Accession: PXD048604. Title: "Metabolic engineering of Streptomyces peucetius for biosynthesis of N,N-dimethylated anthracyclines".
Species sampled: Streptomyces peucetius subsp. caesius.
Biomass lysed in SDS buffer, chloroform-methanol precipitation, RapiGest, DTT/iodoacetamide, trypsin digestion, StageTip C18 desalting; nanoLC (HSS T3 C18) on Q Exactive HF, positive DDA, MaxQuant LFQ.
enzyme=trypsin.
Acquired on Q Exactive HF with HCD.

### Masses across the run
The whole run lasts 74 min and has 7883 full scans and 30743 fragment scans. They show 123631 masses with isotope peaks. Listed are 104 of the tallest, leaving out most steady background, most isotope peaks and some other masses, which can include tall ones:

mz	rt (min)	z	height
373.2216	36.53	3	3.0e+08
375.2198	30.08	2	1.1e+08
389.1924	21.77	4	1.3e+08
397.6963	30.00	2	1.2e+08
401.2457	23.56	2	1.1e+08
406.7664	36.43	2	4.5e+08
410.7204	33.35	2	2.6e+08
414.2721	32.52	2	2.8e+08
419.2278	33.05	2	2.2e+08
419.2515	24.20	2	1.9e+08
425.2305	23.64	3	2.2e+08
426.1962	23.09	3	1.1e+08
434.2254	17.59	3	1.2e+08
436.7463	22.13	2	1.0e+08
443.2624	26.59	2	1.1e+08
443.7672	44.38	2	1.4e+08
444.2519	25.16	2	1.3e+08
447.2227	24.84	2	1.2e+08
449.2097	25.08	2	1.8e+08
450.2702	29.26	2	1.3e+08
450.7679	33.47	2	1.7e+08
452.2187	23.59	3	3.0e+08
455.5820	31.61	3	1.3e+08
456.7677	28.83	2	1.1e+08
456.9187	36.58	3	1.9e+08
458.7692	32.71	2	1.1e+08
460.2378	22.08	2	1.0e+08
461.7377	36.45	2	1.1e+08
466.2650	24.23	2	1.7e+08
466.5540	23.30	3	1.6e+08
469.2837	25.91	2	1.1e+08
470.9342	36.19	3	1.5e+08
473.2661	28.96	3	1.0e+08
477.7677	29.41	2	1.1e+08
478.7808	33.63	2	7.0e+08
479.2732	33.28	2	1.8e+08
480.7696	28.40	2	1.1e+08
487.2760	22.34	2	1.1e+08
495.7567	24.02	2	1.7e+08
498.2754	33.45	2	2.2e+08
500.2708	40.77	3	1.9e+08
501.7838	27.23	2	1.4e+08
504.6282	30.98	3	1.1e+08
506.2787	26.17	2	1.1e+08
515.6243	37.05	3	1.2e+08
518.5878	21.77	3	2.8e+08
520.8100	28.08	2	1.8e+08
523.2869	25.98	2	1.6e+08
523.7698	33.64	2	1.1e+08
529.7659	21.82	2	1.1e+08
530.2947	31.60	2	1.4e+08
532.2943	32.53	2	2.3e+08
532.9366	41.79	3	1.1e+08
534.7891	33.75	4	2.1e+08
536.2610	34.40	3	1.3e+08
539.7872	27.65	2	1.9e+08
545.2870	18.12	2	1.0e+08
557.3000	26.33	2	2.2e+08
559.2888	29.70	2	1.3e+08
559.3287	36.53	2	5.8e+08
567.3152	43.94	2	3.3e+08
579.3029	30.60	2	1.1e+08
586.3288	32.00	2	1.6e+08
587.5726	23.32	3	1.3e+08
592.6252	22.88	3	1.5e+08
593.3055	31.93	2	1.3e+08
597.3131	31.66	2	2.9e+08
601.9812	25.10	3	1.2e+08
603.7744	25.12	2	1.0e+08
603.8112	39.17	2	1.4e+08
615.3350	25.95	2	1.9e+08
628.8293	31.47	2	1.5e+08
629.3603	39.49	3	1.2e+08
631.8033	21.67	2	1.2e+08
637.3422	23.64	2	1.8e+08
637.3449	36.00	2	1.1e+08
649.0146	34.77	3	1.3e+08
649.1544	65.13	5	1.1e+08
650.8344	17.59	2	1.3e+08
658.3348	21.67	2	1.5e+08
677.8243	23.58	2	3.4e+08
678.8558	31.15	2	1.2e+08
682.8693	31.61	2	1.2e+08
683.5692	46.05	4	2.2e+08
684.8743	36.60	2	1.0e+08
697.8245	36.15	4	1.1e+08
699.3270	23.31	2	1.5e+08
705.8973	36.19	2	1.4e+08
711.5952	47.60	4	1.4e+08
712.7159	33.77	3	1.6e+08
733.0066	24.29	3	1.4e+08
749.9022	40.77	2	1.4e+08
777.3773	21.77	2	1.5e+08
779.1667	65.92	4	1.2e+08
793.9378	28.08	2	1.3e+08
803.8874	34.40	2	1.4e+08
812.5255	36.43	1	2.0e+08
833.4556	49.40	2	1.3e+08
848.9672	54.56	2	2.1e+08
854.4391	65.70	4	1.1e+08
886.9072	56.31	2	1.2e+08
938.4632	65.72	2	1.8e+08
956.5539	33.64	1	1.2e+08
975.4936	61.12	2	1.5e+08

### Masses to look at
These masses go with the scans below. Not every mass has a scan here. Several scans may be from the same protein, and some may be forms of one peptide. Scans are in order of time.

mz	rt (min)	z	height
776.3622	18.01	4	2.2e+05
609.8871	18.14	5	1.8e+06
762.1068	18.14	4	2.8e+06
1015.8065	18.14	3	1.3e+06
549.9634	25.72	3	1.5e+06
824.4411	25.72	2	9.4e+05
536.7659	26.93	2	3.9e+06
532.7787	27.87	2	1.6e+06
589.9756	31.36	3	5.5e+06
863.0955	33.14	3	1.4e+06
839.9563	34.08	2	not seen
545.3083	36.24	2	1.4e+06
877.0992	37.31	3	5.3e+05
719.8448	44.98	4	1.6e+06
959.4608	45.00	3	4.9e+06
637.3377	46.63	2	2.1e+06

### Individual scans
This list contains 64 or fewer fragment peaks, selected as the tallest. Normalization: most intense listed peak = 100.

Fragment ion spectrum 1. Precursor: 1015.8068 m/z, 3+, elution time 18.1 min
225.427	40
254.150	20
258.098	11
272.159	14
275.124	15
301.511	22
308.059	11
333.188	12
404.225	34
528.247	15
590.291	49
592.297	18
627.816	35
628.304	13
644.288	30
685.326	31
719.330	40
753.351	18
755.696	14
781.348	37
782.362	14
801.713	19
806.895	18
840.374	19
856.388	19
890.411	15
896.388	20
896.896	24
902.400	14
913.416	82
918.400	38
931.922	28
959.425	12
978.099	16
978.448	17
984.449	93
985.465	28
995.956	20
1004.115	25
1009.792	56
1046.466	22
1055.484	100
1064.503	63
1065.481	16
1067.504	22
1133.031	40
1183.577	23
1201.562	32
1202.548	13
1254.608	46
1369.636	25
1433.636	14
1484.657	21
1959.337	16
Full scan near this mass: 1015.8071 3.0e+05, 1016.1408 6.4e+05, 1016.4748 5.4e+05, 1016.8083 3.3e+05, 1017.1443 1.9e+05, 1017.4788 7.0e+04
Peak identities: 333.19 -> y3 +ASR, 404.23 -> y4 +A, 590.29 -> y6 +GE, 719.33 -> y7 +E, 856.39 -> y8 +H, 913.42 -> y9 +G, 984.45 -> y10 +A, 1055.48 -> y11 +A, 528.25 -> y11++, 1183.58 -> y12 +K, 592.30 -> y12++, 1254.61 -> y13 +A, 627.82 -> y13++, 1369.64 -> y14 +D, 685.33 -> y14++, 1484.66 -> y15 +D, 806.90 -> y16++ +K, 1064.50 -> y23++, 1133.03 -> y24++ +H, 1201.56 -> y25++ +H, 272.16 -> b3 +LSA, 644.29 -> b7, 781.35 -> b8 +H, 918.40 -> b9 +H, 1046.47 -> b11 +GA, 1433.64 -> b16, 896.39 -> b19++ +KDD, 931.92 -> b20++ +A, 995.96 -> b21++ +K, 254.15 -> b3-H2O, 753.35 -> a8, 890.41 -> a9, 1009.79 -> prec-H2O+++, 275.12 -> int HH, 896.90 -> b19++ iso1
Peptide candidates:
1. LSAAADDHHGASATGAKDDAKAAGHEGEAASR - 0.99

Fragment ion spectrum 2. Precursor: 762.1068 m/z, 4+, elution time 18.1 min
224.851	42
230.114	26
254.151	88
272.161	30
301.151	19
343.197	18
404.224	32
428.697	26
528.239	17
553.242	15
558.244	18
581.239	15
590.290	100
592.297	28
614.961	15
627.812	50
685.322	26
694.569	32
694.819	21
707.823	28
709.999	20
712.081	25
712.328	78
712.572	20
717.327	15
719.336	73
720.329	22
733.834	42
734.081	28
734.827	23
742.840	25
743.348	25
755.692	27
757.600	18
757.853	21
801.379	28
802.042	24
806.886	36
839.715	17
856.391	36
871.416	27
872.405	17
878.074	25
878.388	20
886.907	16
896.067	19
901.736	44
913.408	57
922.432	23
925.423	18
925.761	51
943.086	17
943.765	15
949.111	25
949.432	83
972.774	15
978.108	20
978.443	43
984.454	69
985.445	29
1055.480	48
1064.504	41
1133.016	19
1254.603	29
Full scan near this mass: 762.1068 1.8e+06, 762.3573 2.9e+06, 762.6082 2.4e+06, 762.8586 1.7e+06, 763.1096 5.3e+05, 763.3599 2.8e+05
Same neutral mass as scan 1, at another charge and at about the same time. Recurring here: that scan's y11++, y12++, y13, y13++, y14++, y16++, y23++ and y24++.
Peak identities: 404.22 -> y4, 590.29 -> y6 +GE, 719.34 -> y7 +E, 856.39 -> y8 +H, 428.70 -> y8++, 913.41 -> y9 +G, 984.45 -> y10 +A, 1055.48 -> y11 +A, 528.24 -> y11++, 592.30 -> y12++ +K, 1254.60 -> y13 +A, 627.81 -> y13++, 685.32 -> y14++ +D, 742.84 -> y15++ +D, 806.89 -> y16++ +K, 1064.50 -> y23++, 710.00 -> y23+++, 1133.02 -> y24++ +H, 755.69 -> y24+++, 801.38 -> y25+++ +H, 839.72 -> y26+++ +D, 878.07 -> y27+++ +D, 901.74 -> y28+++ +A, 925.42 -> y29+++ +A, 949.11 -> y30+++ +A, 712.08 -> y30++++, 978.11 -> y31+++ +S, 272.16 -> b3 +LSA, 343.20 -> b4 +A, 717.33 -> b16++, 733.83 -> y15-H2O++, 254.15 -> b3-H2O, 558.24 -> b12-H2O++, 757.60 -> prec-H2O++++, 757.85 -> prec-NH3++++, 230.11 -> int SAA, 301.15 -> int SAAA, 712.33 -> y30++++ iso1, 743.35 -> y15++ iso1, 925.76 -> y29+++ iso1, 978.44 -> y31+++ iso1
Peptide candidates:
1. LSAAADDHHGASATGAKDDAKAAGHEGEAASR - 0.99

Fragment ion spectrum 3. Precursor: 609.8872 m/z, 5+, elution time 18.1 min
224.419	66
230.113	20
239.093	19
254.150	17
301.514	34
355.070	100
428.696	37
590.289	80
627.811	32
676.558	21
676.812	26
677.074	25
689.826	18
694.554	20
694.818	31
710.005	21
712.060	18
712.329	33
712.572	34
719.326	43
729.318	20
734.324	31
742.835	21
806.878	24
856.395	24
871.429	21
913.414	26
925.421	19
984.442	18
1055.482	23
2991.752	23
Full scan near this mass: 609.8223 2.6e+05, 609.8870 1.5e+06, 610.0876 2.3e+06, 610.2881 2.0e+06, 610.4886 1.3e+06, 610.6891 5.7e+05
The same neutral mass as scan 1, in a different charge state and at about the same time. The peaks in common include that scan's y6, y7, y8, y9, y10, y11, y13++ and y16++.
Peak identities: 590.29 -> y6, 719.33 -> y7 +E, 856.40 -> y8 +H, 428.70 -> y8++, 913.41 -> y9 +G, 984.44 -> y10 +A, 1055.48 -> y11 +A, 627.81 -> y13++ +AK, 742.84 -> y15++ +DD, 806.88 -> y16++ +K, 710.01 -> y23+++, 925.42 -> y29+++, 676.81 -> y14-NH3++, 734.32 -> y15-NH3++, 254.15 -> b3-H2O, 230.11 -> int SAA
Peptide candidates:
1. LSAAADDHHGASATGAKDDAKAAGHEGEAASR - 0.90

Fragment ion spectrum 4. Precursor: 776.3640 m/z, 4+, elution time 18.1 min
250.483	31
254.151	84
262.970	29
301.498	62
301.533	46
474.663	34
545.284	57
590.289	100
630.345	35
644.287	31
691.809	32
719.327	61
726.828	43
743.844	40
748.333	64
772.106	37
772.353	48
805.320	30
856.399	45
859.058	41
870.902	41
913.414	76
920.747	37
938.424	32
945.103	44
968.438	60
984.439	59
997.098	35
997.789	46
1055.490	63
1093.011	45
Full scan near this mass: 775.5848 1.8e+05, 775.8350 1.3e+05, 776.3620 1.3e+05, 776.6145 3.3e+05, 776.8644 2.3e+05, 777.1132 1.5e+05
Peak identities: 590.29 -> y6, 719.33 -> y7 +E, 856.40 -> y8 +H, 913.41 -> y9 +G, 984.44 -> y10 +A, 1055.49 -> y11 +A, 870.90 -> y17++, 1093.01 -> y23++, 920.75 -> y28+++, 997.10 -> y31+++ +SAA, 644.29 -> b7, 254.15 -> b3-H2O, 772.11 -> prec-NH3++++, 772.35 -> prec-NH3++++ iso1
Peptide candidates:
1. LSAAADDHHGASATGAK(cam)DDAKAAGHEGEAASR - 0.10
2. LSAAADDHHGASATGAKDDAK(cam)AAGHEGEAASR - 0.10
3. LSAAADDHH(cam)GASATGAKDDAKAAGHEGEAASR - 0.05
4. LSAAADDH(cam)HGASATGAKDDAKAAGHEGEAASR - 0.05
5. anything else - 0.70
The peaks do not settle the modification site.

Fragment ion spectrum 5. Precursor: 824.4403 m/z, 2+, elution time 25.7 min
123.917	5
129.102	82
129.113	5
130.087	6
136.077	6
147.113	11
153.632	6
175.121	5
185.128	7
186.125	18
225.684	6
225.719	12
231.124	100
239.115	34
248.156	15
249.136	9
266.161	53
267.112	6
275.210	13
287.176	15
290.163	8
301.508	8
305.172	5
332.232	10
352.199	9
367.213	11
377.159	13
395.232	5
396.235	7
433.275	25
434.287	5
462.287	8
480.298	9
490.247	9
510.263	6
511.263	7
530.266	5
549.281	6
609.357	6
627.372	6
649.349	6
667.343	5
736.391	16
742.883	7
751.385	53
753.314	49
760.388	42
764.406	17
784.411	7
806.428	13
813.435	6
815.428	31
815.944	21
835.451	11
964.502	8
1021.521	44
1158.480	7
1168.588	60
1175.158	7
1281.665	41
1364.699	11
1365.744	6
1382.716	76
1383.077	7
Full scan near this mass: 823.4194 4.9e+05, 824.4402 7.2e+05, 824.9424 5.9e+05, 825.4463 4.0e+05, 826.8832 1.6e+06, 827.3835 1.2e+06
Peak identities: 147.11 -> y1 +K, 275.21 -> y2 +K, 332.23 -> y3 +G, 433.28 -> y4 +T, 649.35 -> y6 +SE, 736.39 -> y7 +S, 835.45 -> y8 +V, 964.50 -> y9 +E, 1021.52 -> y10 +G, 511.26 -> y10++, 1168.59 -> y11 +F, 1281.67 -> y12 +I, 1382.72 -> y13 +T, 760.39 -> y14++ +H, 266.16 -> b2 +KH, 367.21 -> b3 +T, 480.30 -> b4 +I, 627.37 -> b5 +F, 813.44 -> b7 +GE, 751.39 -> b14++, 129.10 -> y1-H2O, 130.09 -> y1-NH3, 1364.70 -> y13-H2O, 249.14 -> b2-NH3, 462.29 -> b4-H2O, 609.36 -> b5-H2O, 742.88 -> b14-NH3++, 815.43 -> prec-H2O++, 186.13 -> int GK, 239.12 -> int HT, 352.20 -> int HTI
Peptide candidates:
1. KHTIFGEVSSETGKK - 0.99

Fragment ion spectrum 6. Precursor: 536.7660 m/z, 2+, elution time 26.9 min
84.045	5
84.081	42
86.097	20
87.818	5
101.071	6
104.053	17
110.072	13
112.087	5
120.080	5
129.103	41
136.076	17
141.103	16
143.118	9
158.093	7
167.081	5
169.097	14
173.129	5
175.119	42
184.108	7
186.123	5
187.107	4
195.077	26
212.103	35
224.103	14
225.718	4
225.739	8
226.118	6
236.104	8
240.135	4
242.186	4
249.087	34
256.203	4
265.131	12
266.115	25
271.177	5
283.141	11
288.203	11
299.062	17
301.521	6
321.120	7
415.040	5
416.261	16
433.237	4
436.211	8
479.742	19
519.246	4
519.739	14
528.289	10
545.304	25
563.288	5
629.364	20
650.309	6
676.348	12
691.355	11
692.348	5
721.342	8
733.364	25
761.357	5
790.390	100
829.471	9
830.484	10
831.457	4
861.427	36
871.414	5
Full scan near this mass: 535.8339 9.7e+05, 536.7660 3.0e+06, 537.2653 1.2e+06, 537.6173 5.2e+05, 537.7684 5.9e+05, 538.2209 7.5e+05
Peak identities: 175.12 -> y1 +R, 288.20 -> y2 +L, 416.26 -> y3 +Q, 545.30 -> y4 +E, 676.35 -> y5 +M, 733.36 -> y6 +G, 790.39 -> y7 +G, 861.43 -> y8 +A, 479.74 -> y9++ +P, 212.10 -> b2 +NP, 283.14 -> b3 +A, 158.09 -> y1-NH3, 271.18 -> y2-NH3, 195.08 -> b2-NH3, 265.13 -> b3-H2O, 266.12 -> b3-NH3, 184.11 -> a2, 141.10 -> int PA-CO, 169.10 -> int PA, 226.12 -> int PAG, 84.05 -> imm(E-H2O), 86.10 -> imm(L/I), 101.07 -> imm(Q), 104.05 -> imm(M), 112.09 -> imm(R-NH3)
Peptide candidates:
1. NPAGGMEQLR - 0.99

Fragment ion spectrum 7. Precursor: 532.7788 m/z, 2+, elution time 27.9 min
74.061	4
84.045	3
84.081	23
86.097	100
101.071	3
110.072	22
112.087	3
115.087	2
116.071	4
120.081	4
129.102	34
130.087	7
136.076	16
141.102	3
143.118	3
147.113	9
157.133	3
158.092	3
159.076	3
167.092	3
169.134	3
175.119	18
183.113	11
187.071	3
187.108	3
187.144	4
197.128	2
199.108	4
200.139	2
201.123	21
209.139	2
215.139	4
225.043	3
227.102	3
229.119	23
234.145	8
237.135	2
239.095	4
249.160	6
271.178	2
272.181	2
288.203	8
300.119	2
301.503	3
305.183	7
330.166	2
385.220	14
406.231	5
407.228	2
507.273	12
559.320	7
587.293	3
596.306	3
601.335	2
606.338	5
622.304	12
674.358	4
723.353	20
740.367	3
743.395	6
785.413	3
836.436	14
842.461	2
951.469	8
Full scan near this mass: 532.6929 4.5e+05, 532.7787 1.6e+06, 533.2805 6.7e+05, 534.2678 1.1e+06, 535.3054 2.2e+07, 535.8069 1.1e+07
Peak identities: 147.11 -> y1 +K, 234.15 -> y2 +S, 305.18 -> y3 +A, 406.23 -> y4 +T, 507.27 -> y5 +T, 622.30 -> y6 +D, 723.35 -> y7 +T, 836.44 -> y8 +L, 951.47 -> y9 +D, 229.12 -> b2 +ID, 129.10 -> y1-H2O, 130.09 -> y1-NH3, 201.12 -> a2, 159.08 -> int AS, 187.14 -> int LT-CO, 197.13 -> int LT-H2O, 215.14 -> int LT, 330.17 -> int DLT, 74.06 -> imm(T), 84.08 -> imm(K-NH3), 86.10 -> imm(L/I)
Peptide candidates:
1. IDLTDTTASK - 0.99
Source protein: Glucose-6-phosphate dehydrogenase assembly protein OpcA (opcA, A0ABY6I6A0)

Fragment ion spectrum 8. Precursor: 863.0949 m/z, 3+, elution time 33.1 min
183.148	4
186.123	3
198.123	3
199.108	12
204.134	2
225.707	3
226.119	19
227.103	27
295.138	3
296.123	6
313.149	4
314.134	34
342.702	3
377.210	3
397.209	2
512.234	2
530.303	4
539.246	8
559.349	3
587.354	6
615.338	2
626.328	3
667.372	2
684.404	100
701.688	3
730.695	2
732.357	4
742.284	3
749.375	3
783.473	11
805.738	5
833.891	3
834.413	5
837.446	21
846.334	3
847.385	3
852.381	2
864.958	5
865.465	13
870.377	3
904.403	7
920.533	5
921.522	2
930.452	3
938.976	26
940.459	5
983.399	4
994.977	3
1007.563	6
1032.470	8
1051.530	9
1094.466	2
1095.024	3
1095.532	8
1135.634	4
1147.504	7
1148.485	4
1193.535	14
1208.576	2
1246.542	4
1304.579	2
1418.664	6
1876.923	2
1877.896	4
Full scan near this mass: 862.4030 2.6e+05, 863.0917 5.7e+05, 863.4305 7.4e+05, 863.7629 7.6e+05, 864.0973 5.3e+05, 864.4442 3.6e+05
Peak identities: 377.21 -> y3 +TTR, 587.35 -> y5 +PL, 684.40 -> y6 +P, 342.70 -> y6++, 783.47 -> y7 +V, 920.53 -> y8 +H, 1007.56 -> y9 +S, 833.89 -> y15++, 1876.92 -> y17 +PI, 938.98 -> y17++, 1051.53 -> y19++ +PQ, 1095.02 -> y20++ +S, 667.37 -> y6-NH3, 732.36 -> y13-NH3++, 930.45 -> y17-NH3++, 295.14 -> int SPQ-H2O, 296.12 -> int PES-H2O, 313.15 -> int SPQ, 314.13 -> int PES, 397.21 -> int PIAD, 512.23 -> int PIADD, 539.25 -> int PESPQ
Peptide candidates:
1. TAPESPQPIADDDDKSHVPPLTTR - 0.90

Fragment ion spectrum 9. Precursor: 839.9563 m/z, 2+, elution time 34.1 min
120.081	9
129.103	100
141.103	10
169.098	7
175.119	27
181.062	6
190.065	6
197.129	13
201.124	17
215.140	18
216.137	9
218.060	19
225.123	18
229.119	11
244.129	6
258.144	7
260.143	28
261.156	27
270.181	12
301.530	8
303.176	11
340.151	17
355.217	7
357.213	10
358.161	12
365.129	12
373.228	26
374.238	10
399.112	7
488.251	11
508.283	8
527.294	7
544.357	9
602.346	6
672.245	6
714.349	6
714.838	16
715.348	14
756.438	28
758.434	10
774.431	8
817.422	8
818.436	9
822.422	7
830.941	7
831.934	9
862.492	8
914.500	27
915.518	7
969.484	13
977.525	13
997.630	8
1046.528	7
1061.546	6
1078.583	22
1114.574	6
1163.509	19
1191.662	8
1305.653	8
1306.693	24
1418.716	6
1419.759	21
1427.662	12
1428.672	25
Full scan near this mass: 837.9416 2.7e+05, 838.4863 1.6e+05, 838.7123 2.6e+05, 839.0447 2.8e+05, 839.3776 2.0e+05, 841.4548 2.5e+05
Peak identities: 261.16 -> y2 +NK, 374.24 -> y3 +I, 862.49 -> y8, 977.53 -> y9 +D, 1078.58 -> y10 +T, 1191.66 -> y11 +L, 1306.69 -> y12 +D, 1419.76 -> y13 +I, 774.43 -> y14++ +K, 260.14 -> b2 +MK, 373.23 -> b3 +I, 488.25 -> b4 +D, 817.42 -> b7 +LTD, 1305.65 -> b12, 129.10 -> y1-H2O, 244.13 -> y2-NH3, 357.21 -> y3-NH3, 1061.55 -> y10-NH3, 355.22 -> b3-H2O, 830.94 -> prec-H2O++
Peptide candidates:
1. MKIDLTDTTASKINK - 0.99
Source protein: Glucose-6-phosphate dehydrogenase assembly protein OpcA (opcA, A0ABY6I6A0)

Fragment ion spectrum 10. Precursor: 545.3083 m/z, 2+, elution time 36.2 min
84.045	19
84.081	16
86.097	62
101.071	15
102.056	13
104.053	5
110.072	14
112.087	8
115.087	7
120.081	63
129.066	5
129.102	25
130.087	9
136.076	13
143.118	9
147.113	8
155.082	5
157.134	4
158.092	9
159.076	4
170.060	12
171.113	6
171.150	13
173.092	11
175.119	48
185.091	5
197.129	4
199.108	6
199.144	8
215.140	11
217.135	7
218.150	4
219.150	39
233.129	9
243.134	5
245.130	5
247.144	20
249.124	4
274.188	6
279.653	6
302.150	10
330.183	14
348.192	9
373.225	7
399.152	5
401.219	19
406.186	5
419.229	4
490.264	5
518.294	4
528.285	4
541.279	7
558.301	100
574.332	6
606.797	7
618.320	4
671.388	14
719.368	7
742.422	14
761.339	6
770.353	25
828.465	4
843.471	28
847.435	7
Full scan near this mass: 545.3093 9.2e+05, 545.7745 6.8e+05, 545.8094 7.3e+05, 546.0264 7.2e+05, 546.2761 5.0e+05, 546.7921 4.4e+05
Peak identities: 175.12 -> y1 +R, 558.30 -> y6, 279.65 -> y6++, 671.39 -> y7 +I, 742.42 -> y8 +A, 843.47 -> y9 +T, 247.14 -> b2 +VF, 348.19 -> b3 +T, 419.23 -> b4 +A, 158.09 -> y1-NH3, 541.28 -> y6-NH3, 330.18 -> b3-H2O, 401.22 -> b4-H2O, 219.15 -> a2, 101.07 -> int AG-CO, 129.07 -> int AG, 155.08 -> int TA-H2O, 159.08 -> int SA, 173.09 -> int TA, 185.09 -> int PS, 249.12 -> int FT, 86.10 -> imm(L/I), 112.09 -> imm(R-NH3), 120.08 -> imm(F)
Peptide candidates:
1. VFTAIPSAGAR - 0.99

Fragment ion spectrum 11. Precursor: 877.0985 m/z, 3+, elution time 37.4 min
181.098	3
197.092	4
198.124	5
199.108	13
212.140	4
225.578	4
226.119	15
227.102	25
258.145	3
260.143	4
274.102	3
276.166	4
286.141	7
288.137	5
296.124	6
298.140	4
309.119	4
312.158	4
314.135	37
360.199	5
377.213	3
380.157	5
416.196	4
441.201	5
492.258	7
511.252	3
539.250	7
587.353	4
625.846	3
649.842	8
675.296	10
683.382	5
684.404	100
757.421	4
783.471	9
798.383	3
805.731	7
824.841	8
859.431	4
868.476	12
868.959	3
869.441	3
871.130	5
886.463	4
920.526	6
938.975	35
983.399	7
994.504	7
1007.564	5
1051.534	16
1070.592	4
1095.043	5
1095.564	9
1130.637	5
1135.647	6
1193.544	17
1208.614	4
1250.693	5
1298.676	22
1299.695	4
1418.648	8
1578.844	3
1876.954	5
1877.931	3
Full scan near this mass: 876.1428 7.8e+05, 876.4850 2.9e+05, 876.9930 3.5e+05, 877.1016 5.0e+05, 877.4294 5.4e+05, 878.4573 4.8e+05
Compared with scan 8, this peptide measures about 42.01 Da heavier. The peaks in common include scan 8's y6, y7, y8, y9, y17, y17++, y19++ and y20++.
Peak identities: 276.17 -> y2 +TR, 377.21 -> y3 +T, 587.35 -> y5 +PL, 684.40 -> y6 +P, 783.47 -> y7 +V, 920.53 -> y8 +H, 1007.56 -> y9 +S, 1135.65 -> y10 +K, 1250.69 -> y11 +D, 625.85 -> y11++, 798.38 -> y14++ +DDD, 1876.95 -> y17 +PIA, 938.98 -> y17++, 1051.53 -> y19++ +PQ, 1095.04 -> y20++ +S, 805.73 -> y22+++ +PE, 312.16 -> b3 +(ac)-TAP, 441.20 -> b4 +E, 994.50 -> y18-NH3++, 197.09 -> b2-H2O, 198.12 -> int PQ-CO, 199.11 -> int PE-CO, 226.12 -> int PQ, 227.10 -> int PE, 296.12 -> int PES-H2O, 298.14 -> int APE, 314.14 -> int PES, 539.25 -> int PESPQ
Peptide candidates:
1. (ac)-TAPESPQPIADDDDKSHVPPLTTR - 0.99

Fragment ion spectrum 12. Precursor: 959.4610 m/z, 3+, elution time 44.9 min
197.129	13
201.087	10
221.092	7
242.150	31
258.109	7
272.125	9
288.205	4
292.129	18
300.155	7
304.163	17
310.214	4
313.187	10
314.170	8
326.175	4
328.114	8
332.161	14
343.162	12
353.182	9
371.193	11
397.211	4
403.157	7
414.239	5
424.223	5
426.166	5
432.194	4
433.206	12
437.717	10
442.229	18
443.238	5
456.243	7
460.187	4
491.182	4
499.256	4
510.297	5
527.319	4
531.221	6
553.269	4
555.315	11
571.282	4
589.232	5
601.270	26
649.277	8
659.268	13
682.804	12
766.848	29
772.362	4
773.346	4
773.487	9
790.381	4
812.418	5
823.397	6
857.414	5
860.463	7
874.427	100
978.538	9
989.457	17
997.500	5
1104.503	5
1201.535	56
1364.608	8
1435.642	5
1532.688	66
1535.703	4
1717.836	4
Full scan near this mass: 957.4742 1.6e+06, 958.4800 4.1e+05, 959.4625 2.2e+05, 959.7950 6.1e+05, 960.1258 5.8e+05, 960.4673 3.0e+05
Peak identities: 304.16 -> y2 +ER, 433.21 -> y3 +E, 649.28 -> y5 +TD, 874.43 -> y7 +PK, 437.72 -> y7++, 989.46 -> y8 +D, 1201.54 -> y10 +PD, 601.27 -> y10++, 1364.61 -> y11 +Y, 682.80 -> y11++, 1435.64 -> y12 +A, 1532.69 -> y13 +P, 766.85 -> y13++, 823.40 -> y14++ +L, 242.15 -> b3 +AAV, 313.19 -> b4 +A, 442.23 -> b5 +E, 555.32 -> b6 +L, 812.42 -> b8 +QE, 997.50 -> b10 +QG, 424.22 -> b5-H2O, 414.24 -> a5, 527.32 -> a6, 201.09 -> int AE, 221.09 -> int GY, 258.11 -> int QE, 292.13 -> int GYA, 300.16 -> int VAE, 314.17 -> int AEL, 328.11 -> int PDD, 332.16 -> int PAY, 353.18 -> int ELQ-H2O, 371.19 -> int ELQ, 491.18 -> int YPDD, 499.26 -> int LQEQ, 659.27 -> int PAYPDD
Peptide candidates:
1. AAVAELQEQGYALPAYPDDPKTDEER - 0.99

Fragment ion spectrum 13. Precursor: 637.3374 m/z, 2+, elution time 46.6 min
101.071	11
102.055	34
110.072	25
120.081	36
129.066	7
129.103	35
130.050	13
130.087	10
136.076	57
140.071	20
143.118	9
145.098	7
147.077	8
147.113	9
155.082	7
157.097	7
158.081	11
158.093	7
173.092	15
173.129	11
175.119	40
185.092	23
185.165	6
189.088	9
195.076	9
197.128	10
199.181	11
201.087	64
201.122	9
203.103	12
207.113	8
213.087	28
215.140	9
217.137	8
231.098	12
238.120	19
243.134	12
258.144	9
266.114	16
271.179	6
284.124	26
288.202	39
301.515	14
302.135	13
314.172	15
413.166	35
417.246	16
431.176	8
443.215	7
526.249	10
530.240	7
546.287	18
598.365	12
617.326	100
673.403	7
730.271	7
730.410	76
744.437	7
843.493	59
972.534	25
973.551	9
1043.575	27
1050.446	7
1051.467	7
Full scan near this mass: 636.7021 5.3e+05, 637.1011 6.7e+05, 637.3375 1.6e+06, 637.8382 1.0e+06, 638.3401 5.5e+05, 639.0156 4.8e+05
Peak identities: 175.12 -> y1 +R, 288.20 -> y2 +L, 417.25 -> y3 +E, 546.29 -> y4 +E, 617.33 -> y5 +A, 730.41 -> y6 +I, 843.49 -> y7 +L, 972.53 -> y8 +E, 1043.58 -> y9 +A, 231.10 -> b2 +ET, 302.14 -> b3 +A, 431.18 -> b4 +E, 158.09 -> y1-NH3, 271.18 -> y2-NH3, 213.09 -> b2-H2O, 284.12 -> b3-H2O, 413.17 -> b4-H2O, 526.25 -> b5-H2O, 102.06 -> a1, 203.10 -> a2, 145.10 -> int TA-CO, 155.08 -> int TA-H2O, 173.09 -> int TA, 201.09 -> int AE, 215.14 -> int EL-CO, 243.13 -> int EL, 314.17 -> int AEL, 443.22 -> int IAEE
Peptide candidates:
1. ETAELIAEELR - 0.99
Source protein: Glucose-6-phosphate dehydrogenase assembly protein OpcA (opcA, A0ABY6I6A0)

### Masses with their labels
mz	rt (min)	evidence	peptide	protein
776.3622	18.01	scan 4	LSAAADDHHGASATGAK(cam)DDAKAAGHEGEAASR (only a guess)	-
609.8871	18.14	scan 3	LSAAADDHHGASATGAKDDAKAAGHEGEAASR	-
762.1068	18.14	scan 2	LSAAADDHHGASATGAKDDAKAAGHEGEAASR	-
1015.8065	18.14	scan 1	LSAAADDHHGASATGAKDDAKAAGHEGEAASR	-
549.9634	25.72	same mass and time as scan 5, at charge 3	KHTIFGEVSSETGKK	-
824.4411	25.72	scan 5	KHTIFGEVSSETGKK	-
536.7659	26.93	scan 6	NPAGGMEQLR	-
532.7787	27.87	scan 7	IDLTDTTASK	opcA
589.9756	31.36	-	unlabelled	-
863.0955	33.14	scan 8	TAPESPQPIADDDDKSHVPPLTTR	-
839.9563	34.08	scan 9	MKIDLTDTTASKINK	opcA
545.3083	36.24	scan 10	VFTAIPSAGAR	-
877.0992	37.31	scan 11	(ac)-TAPESPQPIADDDDKSHVPPLTTR	-
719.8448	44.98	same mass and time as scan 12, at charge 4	AAVAELQEQGYALPAYPDDPKTDEER	-
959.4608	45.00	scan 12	AAVAELQEQGYALPAYPDDPKTDEER	-
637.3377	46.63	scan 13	ETAELIAEELR	opcA

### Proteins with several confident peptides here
- Scans 7, 9 and 13: 3 peptides of Glucose-6-phosphate dehydrogenase assembly protein OpcA (opcA, A0ABY6I6A0). These scans cover residues 1-15 and 277-287 of its 354 residues.